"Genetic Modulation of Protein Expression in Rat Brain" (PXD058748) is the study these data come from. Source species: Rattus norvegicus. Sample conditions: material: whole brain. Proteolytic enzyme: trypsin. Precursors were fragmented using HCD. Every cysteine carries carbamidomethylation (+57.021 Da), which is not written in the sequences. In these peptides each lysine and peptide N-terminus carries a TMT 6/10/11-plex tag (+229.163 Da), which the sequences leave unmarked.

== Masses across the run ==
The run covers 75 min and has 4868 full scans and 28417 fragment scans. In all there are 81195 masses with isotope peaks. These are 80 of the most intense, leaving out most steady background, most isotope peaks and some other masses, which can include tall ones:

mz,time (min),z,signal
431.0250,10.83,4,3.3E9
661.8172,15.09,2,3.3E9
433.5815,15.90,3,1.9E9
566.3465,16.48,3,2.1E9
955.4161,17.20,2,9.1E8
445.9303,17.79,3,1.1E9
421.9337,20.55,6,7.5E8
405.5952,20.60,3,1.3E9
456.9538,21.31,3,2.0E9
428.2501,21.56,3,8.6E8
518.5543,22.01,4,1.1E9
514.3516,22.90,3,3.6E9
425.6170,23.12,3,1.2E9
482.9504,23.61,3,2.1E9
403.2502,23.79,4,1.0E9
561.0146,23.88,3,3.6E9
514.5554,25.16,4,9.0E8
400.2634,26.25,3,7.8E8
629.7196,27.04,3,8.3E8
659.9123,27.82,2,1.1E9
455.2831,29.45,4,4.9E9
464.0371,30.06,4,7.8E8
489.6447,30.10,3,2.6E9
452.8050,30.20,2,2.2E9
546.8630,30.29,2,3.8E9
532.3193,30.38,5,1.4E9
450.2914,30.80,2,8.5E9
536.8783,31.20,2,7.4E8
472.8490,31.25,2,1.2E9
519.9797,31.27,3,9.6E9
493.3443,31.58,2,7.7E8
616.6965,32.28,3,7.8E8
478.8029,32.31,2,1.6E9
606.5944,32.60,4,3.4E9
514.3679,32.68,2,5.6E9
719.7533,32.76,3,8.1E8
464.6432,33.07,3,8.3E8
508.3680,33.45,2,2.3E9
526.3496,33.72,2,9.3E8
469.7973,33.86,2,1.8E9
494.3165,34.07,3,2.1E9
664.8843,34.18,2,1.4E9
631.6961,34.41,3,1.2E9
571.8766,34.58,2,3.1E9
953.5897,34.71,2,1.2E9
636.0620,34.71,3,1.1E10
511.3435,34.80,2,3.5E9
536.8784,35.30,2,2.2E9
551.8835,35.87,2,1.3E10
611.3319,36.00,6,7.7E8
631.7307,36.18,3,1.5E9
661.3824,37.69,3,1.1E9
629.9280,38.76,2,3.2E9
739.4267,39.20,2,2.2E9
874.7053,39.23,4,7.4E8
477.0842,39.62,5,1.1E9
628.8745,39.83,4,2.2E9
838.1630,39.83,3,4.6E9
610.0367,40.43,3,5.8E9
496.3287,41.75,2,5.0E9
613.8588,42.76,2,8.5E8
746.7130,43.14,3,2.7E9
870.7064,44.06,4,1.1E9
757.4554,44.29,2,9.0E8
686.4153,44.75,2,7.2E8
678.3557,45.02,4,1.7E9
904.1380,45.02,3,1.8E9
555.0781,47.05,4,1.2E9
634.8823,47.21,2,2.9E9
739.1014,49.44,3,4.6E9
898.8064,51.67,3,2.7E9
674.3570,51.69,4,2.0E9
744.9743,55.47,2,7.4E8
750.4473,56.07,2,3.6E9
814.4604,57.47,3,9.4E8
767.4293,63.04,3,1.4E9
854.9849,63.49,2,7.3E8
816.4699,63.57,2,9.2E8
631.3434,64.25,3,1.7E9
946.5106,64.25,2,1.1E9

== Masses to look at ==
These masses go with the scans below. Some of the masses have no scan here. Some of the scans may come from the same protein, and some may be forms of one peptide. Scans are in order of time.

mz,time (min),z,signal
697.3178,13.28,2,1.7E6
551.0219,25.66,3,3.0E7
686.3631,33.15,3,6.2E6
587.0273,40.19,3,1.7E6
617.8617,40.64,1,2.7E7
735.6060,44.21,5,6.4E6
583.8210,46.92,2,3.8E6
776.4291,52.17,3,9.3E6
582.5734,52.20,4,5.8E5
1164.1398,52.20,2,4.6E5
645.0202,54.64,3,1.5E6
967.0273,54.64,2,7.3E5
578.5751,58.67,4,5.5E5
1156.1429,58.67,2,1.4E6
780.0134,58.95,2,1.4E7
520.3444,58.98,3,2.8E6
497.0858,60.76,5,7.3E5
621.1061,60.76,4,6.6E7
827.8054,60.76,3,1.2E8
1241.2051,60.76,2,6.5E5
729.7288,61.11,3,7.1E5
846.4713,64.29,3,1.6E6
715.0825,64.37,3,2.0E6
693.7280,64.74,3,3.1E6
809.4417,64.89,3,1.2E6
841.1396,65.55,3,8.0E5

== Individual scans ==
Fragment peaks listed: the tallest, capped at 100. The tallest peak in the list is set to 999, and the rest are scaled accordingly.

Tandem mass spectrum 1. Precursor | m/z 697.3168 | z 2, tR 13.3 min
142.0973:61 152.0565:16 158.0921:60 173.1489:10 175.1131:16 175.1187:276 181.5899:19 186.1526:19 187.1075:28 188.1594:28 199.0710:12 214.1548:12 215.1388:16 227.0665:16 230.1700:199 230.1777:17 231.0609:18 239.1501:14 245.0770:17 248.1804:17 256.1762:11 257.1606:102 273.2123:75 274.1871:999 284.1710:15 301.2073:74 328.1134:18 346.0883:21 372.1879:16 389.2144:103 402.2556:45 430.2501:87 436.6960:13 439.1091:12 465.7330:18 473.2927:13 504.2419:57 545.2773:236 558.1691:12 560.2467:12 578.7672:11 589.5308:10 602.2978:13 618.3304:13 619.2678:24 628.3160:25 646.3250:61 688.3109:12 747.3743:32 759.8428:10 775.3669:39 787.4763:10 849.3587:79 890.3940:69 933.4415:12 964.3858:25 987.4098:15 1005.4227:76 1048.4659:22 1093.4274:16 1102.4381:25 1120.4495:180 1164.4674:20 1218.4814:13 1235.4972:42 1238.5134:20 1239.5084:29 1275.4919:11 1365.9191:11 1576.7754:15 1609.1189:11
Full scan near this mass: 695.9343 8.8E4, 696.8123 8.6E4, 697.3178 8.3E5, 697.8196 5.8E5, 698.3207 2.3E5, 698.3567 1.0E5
Peak labels: y1 175.1187, y2 274.1871, y3 389.2144, y4 504.2419, y5 619.2678, y7 849.3587, y8 964.3858, y9 1093.4274, b1 301.2073, b2 430.2501, b3 545.2773, b4 646.3250, b5 775.3669, b6 890.3940, b7 1005.4227, b8 1120.4495, y1-NH3 158.0921, y2-H2O 256.1762, y2-NH3 257.1606, y3-NH3 372.1879, b4-H2O 628.3160, b7-H2O 987.4098, b8-H2O 1102.4381, a1 273.2123, a2 402.2556, a4 618.3304, a5 747.3743, prec-H2O²⁺ 688.3109, ED-H2O internal 227.0665, DD internal 231.0609, ED internal 245.0770, DDD internal 346.0883, cleaved tag 230.1700
Rank 1: AEDTEDDDVR
Estimated confidence: 99%
Other contenders: none found

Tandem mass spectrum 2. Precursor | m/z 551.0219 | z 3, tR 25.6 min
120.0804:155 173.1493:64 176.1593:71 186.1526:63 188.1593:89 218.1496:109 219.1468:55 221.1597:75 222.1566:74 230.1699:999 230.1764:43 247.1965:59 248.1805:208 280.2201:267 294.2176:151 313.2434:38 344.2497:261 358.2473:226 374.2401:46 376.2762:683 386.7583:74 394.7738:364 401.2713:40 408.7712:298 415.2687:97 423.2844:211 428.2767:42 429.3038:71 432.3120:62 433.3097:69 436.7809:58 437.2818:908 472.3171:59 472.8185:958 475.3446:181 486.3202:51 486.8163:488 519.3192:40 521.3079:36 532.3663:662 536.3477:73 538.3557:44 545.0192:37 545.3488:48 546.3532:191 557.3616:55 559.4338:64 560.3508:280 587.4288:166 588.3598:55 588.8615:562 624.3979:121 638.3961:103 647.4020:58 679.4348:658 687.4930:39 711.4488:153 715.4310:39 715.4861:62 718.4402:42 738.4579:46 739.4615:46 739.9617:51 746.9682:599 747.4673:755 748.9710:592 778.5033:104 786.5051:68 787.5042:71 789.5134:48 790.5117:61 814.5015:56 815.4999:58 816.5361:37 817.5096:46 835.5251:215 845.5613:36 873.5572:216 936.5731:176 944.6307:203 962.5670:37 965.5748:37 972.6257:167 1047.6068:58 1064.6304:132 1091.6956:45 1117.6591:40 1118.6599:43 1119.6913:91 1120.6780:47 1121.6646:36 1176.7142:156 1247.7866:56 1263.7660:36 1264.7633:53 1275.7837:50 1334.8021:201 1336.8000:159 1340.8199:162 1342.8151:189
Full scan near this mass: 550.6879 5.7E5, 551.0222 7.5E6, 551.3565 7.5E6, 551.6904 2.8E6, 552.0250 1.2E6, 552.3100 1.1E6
Peak labels: y1 376.2762, y2 475.3446, y3 532.3663, y4 679.4348, y5 778.5033, y6 835.5251, y7 936.5731, y8 1064.6304, b1 587.4288, b1²⁺ 294.2176, b2 715.4861, b2²⁺ 358.2473, b3 816.5361, b3²⁺ 408.7712, b4 873.5572, b4²⁺ 437.2818, b5 972.6257, b5²⁺ 486.8163, b6 1119.6913, b6²⁺ 560.3508, b7 1176.7142, b7²⁺ 588.8615, b8 1275.7837, b8²⁺ 638.3961, y8-NH3 1047.6068, b4-H2O²⁺ 428.2767, a1 559.4338, a2 687.4930, a4 845.5613, a5 944.6307, a6 1091.6956, a8 1247.7866, prec-H2O³⁺ 545.0192, prec-NH3³⁺ 545.3488, immonium F 120.0804, cleaved tag 230.1699
Rank 1: KQTGVFGVK
Estimated confidence: 99%
Other contenders: none found

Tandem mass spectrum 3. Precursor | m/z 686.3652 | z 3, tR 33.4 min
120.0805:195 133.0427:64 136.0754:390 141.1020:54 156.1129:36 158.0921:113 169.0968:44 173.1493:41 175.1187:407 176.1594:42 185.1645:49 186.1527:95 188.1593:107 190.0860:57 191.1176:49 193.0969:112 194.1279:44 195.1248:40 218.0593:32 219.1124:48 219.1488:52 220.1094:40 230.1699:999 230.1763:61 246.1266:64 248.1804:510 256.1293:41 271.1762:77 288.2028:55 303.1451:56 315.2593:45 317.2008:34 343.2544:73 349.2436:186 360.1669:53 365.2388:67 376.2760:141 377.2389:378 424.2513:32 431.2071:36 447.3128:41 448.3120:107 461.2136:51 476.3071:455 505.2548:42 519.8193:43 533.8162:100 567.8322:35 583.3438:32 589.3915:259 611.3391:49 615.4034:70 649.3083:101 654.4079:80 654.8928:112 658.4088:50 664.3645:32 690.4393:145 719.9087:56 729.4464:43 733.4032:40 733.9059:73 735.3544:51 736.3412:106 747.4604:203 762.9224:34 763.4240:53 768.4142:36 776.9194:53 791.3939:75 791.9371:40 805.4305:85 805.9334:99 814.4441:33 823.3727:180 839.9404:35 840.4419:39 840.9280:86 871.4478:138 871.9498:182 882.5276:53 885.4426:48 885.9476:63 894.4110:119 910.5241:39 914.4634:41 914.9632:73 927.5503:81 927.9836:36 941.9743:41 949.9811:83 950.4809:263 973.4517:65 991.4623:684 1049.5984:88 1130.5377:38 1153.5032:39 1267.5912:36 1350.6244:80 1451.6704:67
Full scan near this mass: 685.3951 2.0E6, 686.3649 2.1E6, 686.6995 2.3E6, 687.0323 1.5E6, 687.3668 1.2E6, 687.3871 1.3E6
Peak labels: y1 175.1187, y2 288.2028, y4 505.2548, y6 649.3083, y7 736.3412, y8 823.3727, y9 894.4110, y10 991.4623, y15²⁺ 791.3939, y16²⁺ 840.9280, b1 377.2389, b2 476.3071, b3 589.3915, b4 690.4393, b5 747.4604, b6 910.5241, b7²⁺ 533.8162, b12²⁺ 733.4032, b13²⁺ 776.9194, b14²⁺ 805.4305, b15²⁺ 885.4426, y1-NH3 158.0921, y2-NH3 271.1762, y3-NH3 431.2071, y10-H2O 973.4517, y11-NH3 1130.5377, y13-NH3 1350.6244, y14-NH3 1451.6704, b5-H2O 729.4464, b7-NH3 1049.5984, a1 349.2436, a2 448.3120, a6 882.5276, PA-CO internal 141.1020, PA internal 169.0968, GC internal 218.0593, PAS internal 256.1293, immonium F 120.0805, immonium C(cam) 133.0427, immonium Y 136.0754, cleaved tag 230.1699, b14²⁺ 13C 805.9334, b15²⁺ 13C 885.9476
Rank 1: FVLTGYRPASSGSGCLR
Estimated confidence: 99%
Other contenders: none found

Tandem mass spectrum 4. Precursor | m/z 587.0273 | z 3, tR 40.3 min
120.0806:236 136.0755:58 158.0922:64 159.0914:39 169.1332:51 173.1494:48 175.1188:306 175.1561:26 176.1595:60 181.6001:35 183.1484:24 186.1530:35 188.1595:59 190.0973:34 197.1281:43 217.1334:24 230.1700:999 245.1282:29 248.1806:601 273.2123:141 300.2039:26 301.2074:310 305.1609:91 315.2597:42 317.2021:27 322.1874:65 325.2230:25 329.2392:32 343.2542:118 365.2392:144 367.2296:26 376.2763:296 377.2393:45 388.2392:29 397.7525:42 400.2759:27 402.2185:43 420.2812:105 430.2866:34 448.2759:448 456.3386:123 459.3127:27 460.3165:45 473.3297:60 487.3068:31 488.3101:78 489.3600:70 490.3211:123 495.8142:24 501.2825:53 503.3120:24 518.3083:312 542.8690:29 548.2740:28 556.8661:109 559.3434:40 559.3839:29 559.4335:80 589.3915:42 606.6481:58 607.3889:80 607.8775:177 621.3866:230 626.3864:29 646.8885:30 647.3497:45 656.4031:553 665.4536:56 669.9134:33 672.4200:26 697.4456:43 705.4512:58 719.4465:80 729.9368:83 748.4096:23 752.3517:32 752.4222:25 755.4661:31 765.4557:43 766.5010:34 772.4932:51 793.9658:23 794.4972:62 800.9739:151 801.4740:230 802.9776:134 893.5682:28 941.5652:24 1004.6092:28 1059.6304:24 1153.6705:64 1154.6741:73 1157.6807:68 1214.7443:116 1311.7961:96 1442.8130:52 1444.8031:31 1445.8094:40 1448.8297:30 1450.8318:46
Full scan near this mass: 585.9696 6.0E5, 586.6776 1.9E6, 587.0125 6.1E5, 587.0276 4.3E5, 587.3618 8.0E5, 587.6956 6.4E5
Peak labels: y1 175.1188, y2 322.1874, y4 518.3083, y5 647.3497, y6 1004.6092, y8 1214.7443, y8²⁺ 607.8775, y9 1311.7961, y9²⁺ 656.4031, y10²⁺ 729.9368, b1 301.2074, b2 448.2759, b5 755.4661, b6²⁺ 556.8661, b7²⁺ 621.3866, b8²⁺ 669.9134, b9²⁺ 719.4465, y1-NH3 158.0922, y2-NH3 305.1609, y4-NH3 501.2825, a1 273.2123, a2 420.2812, PV-CO internal 169.1332, PV internal 197.1281, FP-CO internal 217.1334, FP internal 245.1282, KE-CO internal 459.3127, KE internal 487.3068, PPLK internal 665.4536, PLKE internal 697.4456, PPLKE internal 794.4972, PLKEPV internal 893.5682, immonium F 120.0806, cleaved tag 230.1700
Rank 1: AFPPLKEPVFR
Estimated confidence: 99%
Other contenders: none found

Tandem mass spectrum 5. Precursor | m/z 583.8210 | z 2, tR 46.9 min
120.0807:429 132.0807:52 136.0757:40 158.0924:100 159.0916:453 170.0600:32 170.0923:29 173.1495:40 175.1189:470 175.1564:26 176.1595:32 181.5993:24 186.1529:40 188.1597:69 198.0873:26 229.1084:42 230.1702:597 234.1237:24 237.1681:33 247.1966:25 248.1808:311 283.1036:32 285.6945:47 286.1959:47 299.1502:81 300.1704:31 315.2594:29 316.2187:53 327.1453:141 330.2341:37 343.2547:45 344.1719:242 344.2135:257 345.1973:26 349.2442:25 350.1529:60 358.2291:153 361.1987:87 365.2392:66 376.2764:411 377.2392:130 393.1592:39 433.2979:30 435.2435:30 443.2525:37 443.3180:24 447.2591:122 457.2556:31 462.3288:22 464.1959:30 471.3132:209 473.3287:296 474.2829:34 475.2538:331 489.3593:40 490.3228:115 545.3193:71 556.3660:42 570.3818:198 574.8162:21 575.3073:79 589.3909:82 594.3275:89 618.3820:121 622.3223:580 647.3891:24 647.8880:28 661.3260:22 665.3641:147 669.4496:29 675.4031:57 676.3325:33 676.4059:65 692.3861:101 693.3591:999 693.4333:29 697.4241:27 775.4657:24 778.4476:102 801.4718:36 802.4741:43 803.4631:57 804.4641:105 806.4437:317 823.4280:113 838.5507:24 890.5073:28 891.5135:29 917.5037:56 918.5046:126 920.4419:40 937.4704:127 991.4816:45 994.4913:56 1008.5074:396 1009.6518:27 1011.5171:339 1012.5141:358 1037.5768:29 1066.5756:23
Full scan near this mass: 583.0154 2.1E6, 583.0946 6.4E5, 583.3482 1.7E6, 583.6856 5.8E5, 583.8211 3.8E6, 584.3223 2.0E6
Peak labels: y1 175.1189, y2 361.1987, y3 474.2829, y4 545.3193, y5 692.3861, y6 823.4280, b1 344.2135, b2 475.2538, b3 622.3223, b4 693.3591, b5 806.4437, y1-NH3 158.0924, y2-NH3 344.1719, y3-NH3 457.2556, b4-NH3 676.3325, a1 316.2187, a2 447.2591, a3 594.3275, a4 665.3641, a5 778.4476, prec-H2O²⁺ 574.8162, prec-NH3²⁺ 575.3073, IW internal 300.1704, MFA internal 350.1529, immonium F 120.0807, immonium W 159.0916, cleaved tag 230.1702
Rank 1: NMFAIWR
Estimated confidence: 99%
Other contenders: none found
Further peaks fit a co-eluting peptide: QIFGQNFIPPK (3+), giving y1 376.2764, b2 471.3132, y2 473.3287, y3 570.3818, b3 618.3820, b4 675.4031, b5 803.4631, b6 917.5037

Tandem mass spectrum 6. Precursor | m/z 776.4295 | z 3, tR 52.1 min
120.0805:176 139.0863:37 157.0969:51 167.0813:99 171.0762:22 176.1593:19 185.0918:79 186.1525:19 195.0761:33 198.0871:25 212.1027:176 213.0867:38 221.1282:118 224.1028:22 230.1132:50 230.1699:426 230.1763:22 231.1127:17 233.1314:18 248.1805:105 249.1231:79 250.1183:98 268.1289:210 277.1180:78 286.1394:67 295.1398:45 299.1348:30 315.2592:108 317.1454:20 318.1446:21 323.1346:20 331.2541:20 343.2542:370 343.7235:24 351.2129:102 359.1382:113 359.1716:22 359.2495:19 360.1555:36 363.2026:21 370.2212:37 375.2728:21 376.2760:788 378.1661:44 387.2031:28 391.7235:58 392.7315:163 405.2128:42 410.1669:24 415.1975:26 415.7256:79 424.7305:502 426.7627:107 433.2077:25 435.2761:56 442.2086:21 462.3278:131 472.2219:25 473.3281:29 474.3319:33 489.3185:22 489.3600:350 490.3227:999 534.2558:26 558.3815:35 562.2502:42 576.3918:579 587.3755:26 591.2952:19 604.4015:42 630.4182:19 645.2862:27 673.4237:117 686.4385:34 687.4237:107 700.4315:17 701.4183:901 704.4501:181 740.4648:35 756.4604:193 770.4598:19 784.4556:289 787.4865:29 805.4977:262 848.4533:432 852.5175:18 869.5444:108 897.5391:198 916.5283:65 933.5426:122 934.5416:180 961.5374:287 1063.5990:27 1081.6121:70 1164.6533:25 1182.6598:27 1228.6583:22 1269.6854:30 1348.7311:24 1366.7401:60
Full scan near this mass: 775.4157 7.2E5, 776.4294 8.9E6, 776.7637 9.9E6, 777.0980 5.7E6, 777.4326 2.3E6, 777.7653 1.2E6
Peak labels: y1 376.2760, y2 489.3600, y3 576.3918, y4 704.4501, y5 805.4977, y6 934.5416, y7 1081.6121, y8 1182.6598, y9 1269.6854, y10 1366.7401, b1 343.2542, b2 490.3227, b3 587.3755, b4 701.4183, b5 848.4533, b6 961.5374, y1-NH3 359.2495, y3-H2O 558.3815, y4-H2O 686.4385, y4-NH3 687.4237, y4-H2O²⁺ 343.7235, y5-H2O 787.4865, y6-H2O 916.5283, y7-H2O 1063.5990, y8-H2O 1164.6533, y10-H2O 1348.7311, b5-CH4SO 784.4556, b6-CH4SO 897.5391, b9-H2O 1228.6583, a1 315.2592, a2 462.3278, a4 673.4237, a6 933.5426, PS-CO internal 157.0969, PS-H2O internal 167.0813, PS internal 185.0918, PN internal 212.1027, TF-CO internal 221.1282, TQ internal 230.1132, TF-H2O internal 231.1127, TF internal 249.1231, PST-H2O internal 268.1289, FE internal 277.1180, PST internal 286.1394, TQS-H2O internal 299.1348, TQS internal 317.1454, PNM[Oxidation] internal 359.1382, FPN internal 359.1716, TFE-H2O internal 360.1555, TFE internal 378.1661, PSTF internal 433.2077, PNM[Oxidation]L internal 472.2219, PSTFE internal 562.2502, immonium F 120.0805, cleaved tag 230.1699
Rank 1: LFPNM[Oxidation]LPSTFETQSIK
Estimated confidence: 99%
Other contenders: none found

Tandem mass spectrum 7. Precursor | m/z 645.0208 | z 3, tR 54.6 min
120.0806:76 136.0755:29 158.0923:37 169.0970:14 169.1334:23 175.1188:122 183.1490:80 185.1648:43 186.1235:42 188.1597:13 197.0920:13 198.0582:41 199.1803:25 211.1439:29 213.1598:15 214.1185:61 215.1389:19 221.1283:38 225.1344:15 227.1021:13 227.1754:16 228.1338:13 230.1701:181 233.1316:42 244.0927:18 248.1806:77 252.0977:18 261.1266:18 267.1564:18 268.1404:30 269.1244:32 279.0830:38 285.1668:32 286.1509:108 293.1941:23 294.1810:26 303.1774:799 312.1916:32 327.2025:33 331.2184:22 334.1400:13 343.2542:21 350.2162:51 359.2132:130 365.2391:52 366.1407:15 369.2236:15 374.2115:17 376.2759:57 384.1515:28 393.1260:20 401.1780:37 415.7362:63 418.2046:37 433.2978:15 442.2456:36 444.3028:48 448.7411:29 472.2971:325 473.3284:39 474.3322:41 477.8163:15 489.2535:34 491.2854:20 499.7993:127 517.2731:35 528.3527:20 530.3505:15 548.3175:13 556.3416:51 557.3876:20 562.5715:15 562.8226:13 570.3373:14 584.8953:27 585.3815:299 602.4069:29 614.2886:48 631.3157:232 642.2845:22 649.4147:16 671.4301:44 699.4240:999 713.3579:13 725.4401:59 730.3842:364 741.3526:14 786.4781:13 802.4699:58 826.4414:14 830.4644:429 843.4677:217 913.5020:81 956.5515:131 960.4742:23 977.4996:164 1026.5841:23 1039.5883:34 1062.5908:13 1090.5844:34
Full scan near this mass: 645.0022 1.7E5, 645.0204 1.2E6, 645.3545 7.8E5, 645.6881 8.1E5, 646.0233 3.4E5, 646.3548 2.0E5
Peak labels: y1 175.1188, y2 303.1774, y3 418.2046, y4 517.2731, y5 631.3157, y6 730.3842, y7 843.4677, y8 956.5515, b1 359.2132, b2 472.2971, b3 585.3815, b4 699.4240, b5 830.4644, b6 977.4996, b7 1090.5844, y1-NH3 158.0923, y2-H2O 285.1668, y2-NH3 286.1509, y3-NH3 401.1780, y5-NH3 614.2886, y6-NH3 713.3579, y7-NH3 826.4414, y9-CH4SO 1039.5883, b6-CH4SO 913.5020, b6-NH3 960.4742, b7-CH4SO 1026.5841, a1 331.2184, a2 444.3028, a3 557.3876, a4 671.4301, a5 802.4699, a7 1062.5908, LV-CO internal 185.1648, VN-CO internal 186.1235, LI-CO internal 199.1803, LV internal 213.1598, VN internal 214.1185, LI internal 227.1754, IN internal 228.1338, M[Oxidation]L-CO internal 233.1316, DQ internal 244.0927, M[Oxidation]L internal 261.1266, MM[Oxidation] internal 279.0830, LVN internal 327.2025, M[Oxidation]LL internal 374.2115, NMM[Oxidation] internal 393.1260, cleaved tag 230.1701
Rank 1: ELINMM[Oxidation]LLVNVDQR
Estimated confidence: 99%
Other contenders: none found

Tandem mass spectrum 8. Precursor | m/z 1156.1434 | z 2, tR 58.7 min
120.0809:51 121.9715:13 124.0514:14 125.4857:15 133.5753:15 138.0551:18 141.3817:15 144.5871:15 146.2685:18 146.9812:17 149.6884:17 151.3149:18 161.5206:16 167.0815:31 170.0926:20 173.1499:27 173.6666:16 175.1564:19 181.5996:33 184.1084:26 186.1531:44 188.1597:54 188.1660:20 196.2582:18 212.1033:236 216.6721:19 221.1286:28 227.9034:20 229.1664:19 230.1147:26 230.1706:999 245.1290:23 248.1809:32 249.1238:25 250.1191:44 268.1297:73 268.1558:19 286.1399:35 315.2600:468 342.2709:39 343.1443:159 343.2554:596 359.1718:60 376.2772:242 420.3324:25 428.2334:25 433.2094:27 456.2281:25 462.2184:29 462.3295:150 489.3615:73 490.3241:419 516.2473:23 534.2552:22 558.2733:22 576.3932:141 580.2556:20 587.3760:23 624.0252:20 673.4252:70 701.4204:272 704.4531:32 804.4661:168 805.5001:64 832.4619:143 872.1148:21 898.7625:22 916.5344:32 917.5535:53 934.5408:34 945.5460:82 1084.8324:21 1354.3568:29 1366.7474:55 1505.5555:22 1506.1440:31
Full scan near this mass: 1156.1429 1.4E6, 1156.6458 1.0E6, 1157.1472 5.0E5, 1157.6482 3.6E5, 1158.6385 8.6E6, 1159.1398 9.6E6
Compared with scan 6, this peptide measures about 15.99 Da lighter. Shared peaks include that scan's b4, y1, y2, y3, y4, y5, y6 and y10. Moved by the same mass: scan 6's b5 to 832.4619, b6 to 945.5460.
Peak labels: y1 376.2772, y2 489.3615, y3 576.3932, y4 704.4531, y5 805.5001, y6 934.5408, y10 1366.7474, b1 343.2554, b2 490.3241, b3 587.3760, b4 701.4204, b5 832.4619, b6 945.5460, y6-H2O 916.5344, a1 315.2600, a2 462.3295, a4 673.4252, a5 804.4661, a6 917.5535, PN-CO internal 184.1084, PN internal 212.1033, TF-CO internal 221.1286, TQ internal 230.1147, FP internal 245.1290, TF internal 249.1238, PST-H2O internal 268.1297, PST internal 286.1399, PNM internal 343.1443, FPN internal 359.1718, PSTF internal 433.2094, PNML internal 456.2281, immonium F 120.0809, cleaved tag 230.1706
Rank 1: LFPNMLPSTFETQSIK
Estimated confidence: 99%
Other contenders: none found

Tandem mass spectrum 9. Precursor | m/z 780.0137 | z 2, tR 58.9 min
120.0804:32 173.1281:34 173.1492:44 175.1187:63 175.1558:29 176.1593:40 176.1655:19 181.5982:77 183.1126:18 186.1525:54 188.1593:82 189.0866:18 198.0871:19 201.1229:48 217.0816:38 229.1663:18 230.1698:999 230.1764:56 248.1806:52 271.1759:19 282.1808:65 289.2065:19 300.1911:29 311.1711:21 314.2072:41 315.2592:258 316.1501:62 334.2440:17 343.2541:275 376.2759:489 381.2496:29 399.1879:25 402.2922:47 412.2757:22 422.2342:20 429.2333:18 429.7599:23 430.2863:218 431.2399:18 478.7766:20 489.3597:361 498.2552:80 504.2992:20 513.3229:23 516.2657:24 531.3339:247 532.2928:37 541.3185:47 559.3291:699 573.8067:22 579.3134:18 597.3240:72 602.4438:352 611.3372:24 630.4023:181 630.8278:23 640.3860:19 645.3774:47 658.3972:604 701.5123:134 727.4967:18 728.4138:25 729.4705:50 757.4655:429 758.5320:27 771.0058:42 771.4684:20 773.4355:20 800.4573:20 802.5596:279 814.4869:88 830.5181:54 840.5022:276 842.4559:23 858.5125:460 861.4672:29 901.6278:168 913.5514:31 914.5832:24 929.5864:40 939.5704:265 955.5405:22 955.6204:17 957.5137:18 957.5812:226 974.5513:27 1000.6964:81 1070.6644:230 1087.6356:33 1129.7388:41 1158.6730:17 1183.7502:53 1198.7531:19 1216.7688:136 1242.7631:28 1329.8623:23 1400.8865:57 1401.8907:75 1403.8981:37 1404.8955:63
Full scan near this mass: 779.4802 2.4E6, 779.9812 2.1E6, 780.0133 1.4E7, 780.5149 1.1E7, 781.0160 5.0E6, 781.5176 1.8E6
Peak labels: y1 376.2759, y2 489.3597, y3 602.4438, y4 701.5123, y5 802.5596, y6 901.6278, y7 1000.6964, y8 1129.7388, y9 1216.7688, b1 343.2541, b2 430.2863, b3 559.3291, b4 658.3972, b5 757.4655, b6 858.5125, b7 957.5812, b8 1070.6644, b9 1183.7502, y9-H2O 1198.7531, b2-H2O 412.2757, b3-H2O 541.3185, b4-H2O 640.3860, b6-H2O 840.5022, b7-H2O 939.5704, a1 315.2592, a2 402.2922, a3 531.3339, a4 630.4023, a5 729.4705, a6 830.5181, a7 929.5864, prec-H2O²⁺ 771.0058, VT-CO internal 173.1281, VT-H2O internal 183.1126, SE-CO internal 189.0866, VT internal 201.1229, SE internal 217.0816, VVT-H2O internal 282.1808, VVT internal 300.1911, TVI internal 314.2072, SEV internal 316.1501, EVVT internal 429.2333, cleaved tag 230.1698
Rank 1: LSEVVTVILK
Estimated confidence: 99%
Other contenders: none found

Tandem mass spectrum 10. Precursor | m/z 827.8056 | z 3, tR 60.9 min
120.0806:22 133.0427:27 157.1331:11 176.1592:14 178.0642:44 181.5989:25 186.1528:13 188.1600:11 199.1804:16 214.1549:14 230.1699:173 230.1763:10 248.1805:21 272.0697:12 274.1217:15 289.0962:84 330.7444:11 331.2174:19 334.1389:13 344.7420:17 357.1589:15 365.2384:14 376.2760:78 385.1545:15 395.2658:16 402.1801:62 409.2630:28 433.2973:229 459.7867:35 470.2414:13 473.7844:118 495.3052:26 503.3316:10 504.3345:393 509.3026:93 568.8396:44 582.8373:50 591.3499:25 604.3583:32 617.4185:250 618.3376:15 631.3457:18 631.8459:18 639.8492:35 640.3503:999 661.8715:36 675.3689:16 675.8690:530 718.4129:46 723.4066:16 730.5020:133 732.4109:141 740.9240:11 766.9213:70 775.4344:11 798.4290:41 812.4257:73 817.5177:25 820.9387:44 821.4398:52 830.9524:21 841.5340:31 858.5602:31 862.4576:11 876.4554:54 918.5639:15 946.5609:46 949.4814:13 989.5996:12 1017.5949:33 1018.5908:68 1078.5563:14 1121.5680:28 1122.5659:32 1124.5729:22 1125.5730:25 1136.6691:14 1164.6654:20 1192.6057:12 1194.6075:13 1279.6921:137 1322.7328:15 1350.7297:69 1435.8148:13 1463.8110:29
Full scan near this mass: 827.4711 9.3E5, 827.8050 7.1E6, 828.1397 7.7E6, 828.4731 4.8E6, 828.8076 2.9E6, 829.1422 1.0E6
Peak labels: y1 376.2760, y2 433.2973, y3 504.3345, y4 617.4185, y5 730.5020, y6 858.5602, y7 1018.5908, b1 331.2174, b2²⁺ 344.7420, b3 817.5177, b3²⁺ 409.2630, b4 946.5609, b4²⁺ 473.7844, b5 1017.5949, b5²⁺ 509.3026, b6 1164.6654, b6²⁺ 582.8373, b7 1279.6921, b7²⁺ 640.3503, b8 1350.7297, b8²⁺ 675.8690, b9 1463.8110, b9²⁺ 732.4109, b10²⁺ 812.4257, b11²⁺ 876.4554, y6-NH3 841.5340, b7-H2O²⁺ 631.3457, b9-H2O²⁺ 723.4066, a4 918.5639, a5 989.5996, a6 1136.6691, a8 1322.7328, a9 1435.8148, IC internal 274.1217, CQ internal 289.0962, AFD internal 334.1389, ICQ internal 402.1801, immonium F 120.0806, immonium C(cam) 133.0427, cleaved tag 230.1699, b7-H2O²⁺ 13C 631.8459
Rank 1: TKEEAFDAICQLIAGK
Estimated confidence: 99%
Other contenders: none found

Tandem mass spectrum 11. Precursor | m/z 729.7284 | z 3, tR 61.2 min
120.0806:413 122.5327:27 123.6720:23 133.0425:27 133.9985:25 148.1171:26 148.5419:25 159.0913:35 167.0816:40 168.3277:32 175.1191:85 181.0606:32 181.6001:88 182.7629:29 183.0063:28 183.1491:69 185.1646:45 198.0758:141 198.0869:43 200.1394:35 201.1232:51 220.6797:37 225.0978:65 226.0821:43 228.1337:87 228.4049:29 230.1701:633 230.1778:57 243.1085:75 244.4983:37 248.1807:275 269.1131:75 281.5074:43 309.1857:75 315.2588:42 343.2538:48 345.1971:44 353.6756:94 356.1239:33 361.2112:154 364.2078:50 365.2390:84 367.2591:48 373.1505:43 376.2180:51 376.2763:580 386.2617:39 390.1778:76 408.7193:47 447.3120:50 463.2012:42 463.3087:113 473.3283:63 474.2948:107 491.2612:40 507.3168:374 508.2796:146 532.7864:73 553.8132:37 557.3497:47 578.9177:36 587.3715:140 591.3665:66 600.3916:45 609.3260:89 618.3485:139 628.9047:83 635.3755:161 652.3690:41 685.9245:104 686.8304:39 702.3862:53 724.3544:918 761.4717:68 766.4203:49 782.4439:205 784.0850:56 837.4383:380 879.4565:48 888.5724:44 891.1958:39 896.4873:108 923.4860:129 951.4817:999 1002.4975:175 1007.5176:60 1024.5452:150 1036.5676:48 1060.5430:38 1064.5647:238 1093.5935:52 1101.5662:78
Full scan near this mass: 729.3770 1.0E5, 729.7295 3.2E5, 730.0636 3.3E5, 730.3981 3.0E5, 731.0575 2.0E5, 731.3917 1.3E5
Peak labels: y1 376.2763, y2 507.3168, y3 635.3755, y4 782.4439, y5 896.4873, y6 1024.5452, b1 361.2112, b2 508.2796, b3 609.3260, b4 724.3544, b5 837.4383, b6 951.4817, b7 1064.5647, y3-NH3 618.3485, y5-NH3 879.4565, y6-NH3 1007.5176, a6 923.4860, a7 1036.5676, LN-CO internal 200.1394, LN internal 228.1337, QN internal 243.1085, QNF internal 390.1778, immonium F 120.0806, cleaved tag 230.1701
Rank 1: MFTDLNLVQNFQMK
Estimated confidence: 99%
Other contenders: none found
Further peaks fit a co-eluting peptide: IMPMNADVIVLGLQSK (3+), giving y2 463.3087, b2 474.2948, y3 591.3665, b4 702.3862, y5 761.4717, b7 1002.4975, b8 1101.5662

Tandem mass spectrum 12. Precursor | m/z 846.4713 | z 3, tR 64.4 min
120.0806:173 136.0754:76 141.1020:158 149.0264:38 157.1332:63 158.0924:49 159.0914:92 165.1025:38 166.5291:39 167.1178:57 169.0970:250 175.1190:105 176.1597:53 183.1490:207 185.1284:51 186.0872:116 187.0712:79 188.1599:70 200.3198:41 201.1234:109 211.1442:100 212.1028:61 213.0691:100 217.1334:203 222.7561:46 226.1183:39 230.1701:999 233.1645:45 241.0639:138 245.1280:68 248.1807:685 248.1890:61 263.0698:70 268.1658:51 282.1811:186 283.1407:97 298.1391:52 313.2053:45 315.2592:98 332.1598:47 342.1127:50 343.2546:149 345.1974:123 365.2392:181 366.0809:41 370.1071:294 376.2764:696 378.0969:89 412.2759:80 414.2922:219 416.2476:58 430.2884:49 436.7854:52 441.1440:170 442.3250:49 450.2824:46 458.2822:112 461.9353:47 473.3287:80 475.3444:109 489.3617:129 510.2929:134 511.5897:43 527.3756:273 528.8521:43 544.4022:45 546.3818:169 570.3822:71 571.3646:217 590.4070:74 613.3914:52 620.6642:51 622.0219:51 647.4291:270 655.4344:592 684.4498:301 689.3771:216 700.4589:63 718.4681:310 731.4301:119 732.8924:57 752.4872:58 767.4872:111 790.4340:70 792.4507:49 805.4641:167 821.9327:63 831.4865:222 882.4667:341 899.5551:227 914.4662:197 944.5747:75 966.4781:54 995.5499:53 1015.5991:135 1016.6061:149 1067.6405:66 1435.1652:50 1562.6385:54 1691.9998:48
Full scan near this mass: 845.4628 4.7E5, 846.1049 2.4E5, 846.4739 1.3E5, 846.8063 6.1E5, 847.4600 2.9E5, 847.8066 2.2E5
Peak labels: y1 376.2764, y2 489.3617, y3 590.4070, y4 647.4291, y5 718.4681, b1 345.1974, b2 458.2822, b3 571.3646, b4 684.4498, b5 831.4865, b6 944.5747, y5-H2O 700.4589, b5-CH4SO 767.4872, a2 430.2884, cleaved tag 230.1701
Rank 1: DILLM[Oxidation]LSDM[Oxidation]DINAIAGTLK
Estimated confidence: 99%
Other contenders: none found

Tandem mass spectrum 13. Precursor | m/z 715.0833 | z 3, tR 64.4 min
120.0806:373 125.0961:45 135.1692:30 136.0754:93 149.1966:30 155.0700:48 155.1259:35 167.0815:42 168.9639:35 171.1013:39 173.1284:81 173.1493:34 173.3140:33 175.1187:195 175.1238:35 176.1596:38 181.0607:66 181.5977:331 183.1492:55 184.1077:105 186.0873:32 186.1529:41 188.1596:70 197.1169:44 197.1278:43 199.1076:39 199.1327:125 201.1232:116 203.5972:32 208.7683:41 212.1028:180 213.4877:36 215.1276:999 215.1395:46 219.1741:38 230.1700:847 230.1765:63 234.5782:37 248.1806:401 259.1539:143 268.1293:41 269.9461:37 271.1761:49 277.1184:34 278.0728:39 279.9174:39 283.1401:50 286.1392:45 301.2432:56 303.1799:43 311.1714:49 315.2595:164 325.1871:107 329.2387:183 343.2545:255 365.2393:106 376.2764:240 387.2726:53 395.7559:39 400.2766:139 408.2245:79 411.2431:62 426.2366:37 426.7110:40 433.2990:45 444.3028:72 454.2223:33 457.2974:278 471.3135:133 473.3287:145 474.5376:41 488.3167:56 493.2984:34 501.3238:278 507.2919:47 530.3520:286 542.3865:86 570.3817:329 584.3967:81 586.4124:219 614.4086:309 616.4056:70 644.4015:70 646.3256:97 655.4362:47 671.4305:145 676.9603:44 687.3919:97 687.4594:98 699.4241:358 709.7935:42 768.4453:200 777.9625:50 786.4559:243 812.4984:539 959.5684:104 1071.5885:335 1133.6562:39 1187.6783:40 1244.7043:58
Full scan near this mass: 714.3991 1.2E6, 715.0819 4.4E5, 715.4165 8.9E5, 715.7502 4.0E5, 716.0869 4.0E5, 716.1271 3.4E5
Peak labels: y1 175.1187, y3 387.2726, y4 488.3167, y7 812.4984, y8 959.5684, y10 1187.6783, y11 1244.7043, b1 329.2387, b2 400.2766, b3 457.2974, b4 570.3817, b5 699.4241, b6 786.4559, b9 1071.5885, y2-NH3 271.1761, b6-H2O 768.4453, a1 301.2432, a4 542.3865, a5 671.4305, LGD internal 286.1392, PNL internal 325.1871, PNLT internal 426.2366, immonium F 120.0806, cleaved tag 230.1700
Rank 1: VAGLESLGDLFPNLTVIR
Estimated confidence: 99%
Other contenders: none found

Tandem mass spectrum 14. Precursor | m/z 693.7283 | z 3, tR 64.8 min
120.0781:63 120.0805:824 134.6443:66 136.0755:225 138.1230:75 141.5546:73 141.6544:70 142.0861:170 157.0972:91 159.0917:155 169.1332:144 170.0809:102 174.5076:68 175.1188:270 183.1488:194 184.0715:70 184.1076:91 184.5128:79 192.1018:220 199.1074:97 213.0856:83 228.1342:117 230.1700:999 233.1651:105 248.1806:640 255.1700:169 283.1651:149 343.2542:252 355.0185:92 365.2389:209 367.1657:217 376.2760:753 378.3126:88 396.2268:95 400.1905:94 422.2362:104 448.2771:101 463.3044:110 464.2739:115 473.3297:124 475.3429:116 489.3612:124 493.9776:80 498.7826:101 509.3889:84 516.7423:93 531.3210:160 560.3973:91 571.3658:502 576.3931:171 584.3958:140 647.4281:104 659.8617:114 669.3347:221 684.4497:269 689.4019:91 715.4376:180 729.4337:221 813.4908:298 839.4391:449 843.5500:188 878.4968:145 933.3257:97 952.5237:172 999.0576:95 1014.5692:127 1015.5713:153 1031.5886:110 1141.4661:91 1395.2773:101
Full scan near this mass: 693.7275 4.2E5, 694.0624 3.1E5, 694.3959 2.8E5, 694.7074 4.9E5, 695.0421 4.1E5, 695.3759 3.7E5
Peak labels: y1 175.1188, y5 669.3347, y7 839.4391, y8 952.5237, b1 343.2542, b3 571.3658, b4 684.4497, b5 813.4908, b7 1014.5692, immonium F 120.0805, immonium Y 136.0755, cleaved tag 230.1700, b7 13C 1015.5713
Rank 1: LLDLENSLLGLPSFYR
Estimated confidence: 99%
Other contenders: none found

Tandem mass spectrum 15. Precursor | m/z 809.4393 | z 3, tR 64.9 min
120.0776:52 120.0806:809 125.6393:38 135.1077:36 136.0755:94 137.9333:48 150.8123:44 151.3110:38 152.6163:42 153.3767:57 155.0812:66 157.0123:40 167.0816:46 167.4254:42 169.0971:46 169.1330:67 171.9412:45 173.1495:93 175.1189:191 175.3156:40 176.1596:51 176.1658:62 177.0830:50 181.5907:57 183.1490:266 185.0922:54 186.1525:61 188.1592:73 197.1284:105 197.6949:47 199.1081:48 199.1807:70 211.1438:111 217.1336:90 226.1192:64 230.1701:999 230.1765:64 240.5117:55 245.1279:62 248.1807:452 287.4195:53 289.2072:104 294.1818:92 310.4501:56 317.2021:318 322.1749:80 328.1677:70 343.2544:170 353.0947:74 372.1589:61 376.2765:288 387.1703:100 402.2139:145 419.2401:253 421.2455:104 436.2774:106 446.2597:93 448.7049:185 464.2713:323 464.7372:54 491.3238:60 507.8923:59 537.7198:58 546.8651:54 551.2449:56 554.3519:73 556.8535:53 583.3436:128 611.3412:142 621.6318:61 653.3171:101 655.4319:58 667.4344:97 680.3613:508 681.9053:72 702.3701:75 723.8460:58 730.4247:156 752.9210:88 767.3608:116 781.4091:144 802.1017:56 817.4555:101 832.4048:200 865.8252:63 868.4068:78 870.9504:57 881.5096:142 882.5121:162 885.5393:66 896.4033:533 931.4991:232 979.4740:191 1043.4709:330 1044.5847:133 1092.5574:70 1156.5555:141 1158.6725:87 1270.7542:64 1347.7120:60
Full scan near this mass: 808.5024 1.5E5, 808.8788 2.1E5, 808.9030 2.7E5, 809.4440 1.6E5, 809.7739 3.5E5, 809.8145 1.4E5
Peak labels: y1 175.1189, y3 419.2401, y6 730.4247, y7 817.4555, y8 931.4991, y9 1044.5847, y11 1270.7542, b3 653.3171, b4 767.3608, b5 896.4033, b6 1043.4709, b7 1156.5555, y3-NH3 402.2139, b5-CH4SO 832.4048, b6-CH4SO 979.4740, b7-CH4SO 1092.5574, a5 868.4068, immonium F 120.0806, cleaved tag 230.1701
Rank 1: M[Oxidation]FENEFLLLLNSPTIPFR
Estimated confidence: 99%
Other contenders: none found

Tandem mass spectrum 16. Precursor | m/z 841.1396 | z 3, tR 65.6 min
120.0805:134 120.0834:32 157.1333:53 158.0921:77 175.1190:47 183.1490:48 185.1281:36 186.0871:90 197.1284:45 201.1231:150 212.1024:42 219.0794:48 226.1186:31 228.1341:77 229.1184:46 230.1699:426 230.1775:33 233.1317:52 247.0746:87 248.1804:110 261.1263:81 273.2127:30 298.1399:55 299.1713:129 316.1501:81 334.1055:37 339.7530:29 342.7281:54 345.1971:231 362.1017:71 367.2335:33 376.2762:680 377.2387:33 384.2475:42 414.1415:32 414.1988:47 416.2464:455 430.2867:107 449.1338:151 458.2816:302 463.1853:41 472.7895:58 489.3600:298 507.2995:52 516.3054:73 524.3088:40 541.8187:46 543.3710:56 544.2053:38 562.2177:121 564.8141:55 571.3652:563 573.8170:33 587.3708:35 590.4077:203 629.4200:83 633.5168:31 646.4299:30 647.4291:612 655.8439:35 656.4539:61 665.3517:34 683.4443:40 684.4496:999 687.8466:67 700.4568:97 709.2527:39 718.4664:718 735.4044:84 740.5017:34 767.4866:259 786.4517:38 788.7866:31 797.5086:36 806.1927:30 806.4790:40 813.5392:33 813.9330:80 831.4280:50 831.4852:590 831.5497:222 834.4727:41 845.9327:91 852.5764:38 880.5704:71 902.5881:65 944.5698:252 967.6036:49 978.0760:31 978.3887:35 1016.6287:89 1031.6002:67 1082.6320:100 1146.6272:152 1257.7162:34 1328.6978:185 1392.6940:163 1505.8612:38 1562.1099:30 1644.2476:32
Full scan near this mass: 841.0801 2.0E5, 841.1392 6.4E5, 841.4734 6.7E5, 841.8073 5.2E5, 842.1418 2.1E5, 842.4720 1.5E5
Against scan 12, this peptide measures about 16.00 Da lighter. The peaks in common include that scan's b4, b5, b6, y1, y2, y3, y4 and y5.
Peak labels: y1 376.2762, y2 489.3600, y3 590.4077, y4 647.4291, y5 718.4664, y6 831.5497, y7 902.5881, y8 1016.6287, b1 345.1971, b2 458.2816, b3 571.3652, b4 684.4496, b5 831.4852, b6 944.5698, b7 1031.6002, b8 1146.6272, b10 1392.6940, y4-H2O 629.4200, y5-H2O 700.4568, y6-H2O 813.5392, b5-CH4SO 767.4866, b6-CH4SO 880.5704, b7-CH4SO 967.6036, b8-CH4SO 1082.6320, b10-CH4SO 1328.6978, a2 430.2867, a3 543.3710, a4 656.4539, AI-CO internal 157.1333, NA-CO internal 158.0921, AI internal 185.1281, NA internal 186.0871, LS internal 201.1231, DM-CO internal 219.0794, IN internal 228.1341, DI internal 229.1184, LM[Oxidation]-CO internal 233.1317, DM internal 247.0746, LM[Oxidation] internal 261.1263, LSD-H2O internal 298.1399, INA internal 299.1713, LSD internal 316.1501, SDM internal 334.1055, DMD internal 362.1017, DINA internal 414.1988, SDMD internal 449.1338, M[Oxidation]LSD internal 463.1853, cleaved tag 230.1699
Rank 1: DILLM[Oxidation]LSDMDINAIAGTLK
Estimated confidence: 99%
Other contenders: none found

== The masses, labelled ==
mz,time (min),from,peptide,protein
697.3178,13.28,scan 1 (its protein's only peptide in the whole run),AEDTEDDDVR,Hirip3 (rests on one peptide)
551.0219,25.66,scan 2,KQTGVFGVK,Abr (or a close relative)
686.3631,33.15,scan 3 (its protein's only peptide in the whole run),FVLTGYRPASSGSGCLR,Paqr4 (rests on one peptide)
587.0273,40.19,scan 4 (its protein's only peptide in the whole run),AFPPLKEPVFR,Mrps23 (rests on one peptide)
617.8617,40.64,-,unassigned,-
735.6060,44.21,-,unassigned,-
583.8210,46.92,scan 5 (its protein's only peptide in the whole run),NMFAIWR,Mrpl16 (rests on one peptide)
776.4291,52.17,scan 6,LFPNM[Oxidation]LPSTFETQSIK,Letm1
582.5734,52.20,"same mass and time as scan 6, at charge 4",LFPNM[Oxidation]LPSTFETQSIK,Letm1
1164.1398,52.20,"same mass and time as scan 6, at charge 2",LFPNM[Oxidation]LPSTFETQSIK,Letm1
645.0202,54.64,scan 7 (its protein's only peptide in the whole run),ELINMM[Oxidation]LLVNVDQR,Dclk1 (rests on one peptide)
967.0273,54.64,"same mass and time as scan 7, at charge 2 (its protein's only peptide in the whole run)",ELINMM[Oxidation]LLVNVDQR,Dclk1 (rests on one peptide)
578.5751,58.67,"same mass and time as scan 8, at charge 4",LFPNMLPSTFETQSIK,Letm1
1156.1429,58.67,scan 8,LFPNMLPSTFETQSIK,Letm1
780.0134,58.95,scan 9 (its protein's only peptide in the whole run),LSEVVTVILK,Tubulin-specific chaperone D (A6HLP7) (rests on one peptide)
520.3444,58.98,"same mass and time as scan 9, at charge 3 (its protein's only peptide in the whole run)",LSEVVTVILK,Tubulin-specific chaperone D (A6HLP7) (rests on one peptide)
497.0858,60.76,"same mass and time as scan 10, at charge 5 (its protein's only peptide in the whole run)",TKEEAFDAICQLIAGK,Tppp3 (rests on one peptide)
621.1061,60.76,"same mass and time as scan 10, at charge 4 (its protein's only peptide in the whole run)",TKEEAFDAICQLIAGK,Tppp3 (rests on one peptide)
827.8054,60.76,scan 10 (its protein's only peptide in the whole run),TKEEAFDAICQLIAGK,Tppp3 (rests on one peptide)
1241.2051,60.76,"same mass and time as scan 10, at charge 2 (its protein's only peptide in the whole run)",TKEEAFDAICQLIAGK,Tppp3 (rests on one peptide)
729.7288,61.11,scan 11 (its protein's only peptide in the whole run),MFTDLNLVQNFQMK,Pde5a (rests on one peptide)
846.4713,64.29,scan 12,DILLM[Oxidation]LSDM[Oxidation]DINAIAGTLK,Abr
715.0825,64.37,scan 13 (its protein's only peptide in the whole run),VAGLESLGDLFPNLTVIR,Igf1r (rests on one peptide)
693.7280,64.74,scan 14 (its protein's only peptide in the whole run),LLDLENSLLGLPSFYR,Pxk (rests on one peptide)
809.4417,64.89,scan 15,M[Oxidation]FENEFLLLLNSPTIPFR,Abr
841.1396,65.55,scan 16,DILLM[Oxidation]LSDMDINAIAGTLK,Abr

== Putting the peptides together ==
- Scans 2, 12, 15 and 16: 3 peptides of Active breakpoint cluster region-related protein (Abr, A0A0G2JTR4). These scans cover residues 411-428, 640-648 and 704-722 of its 859 residues. 1 of the peptides could also come from a close relative.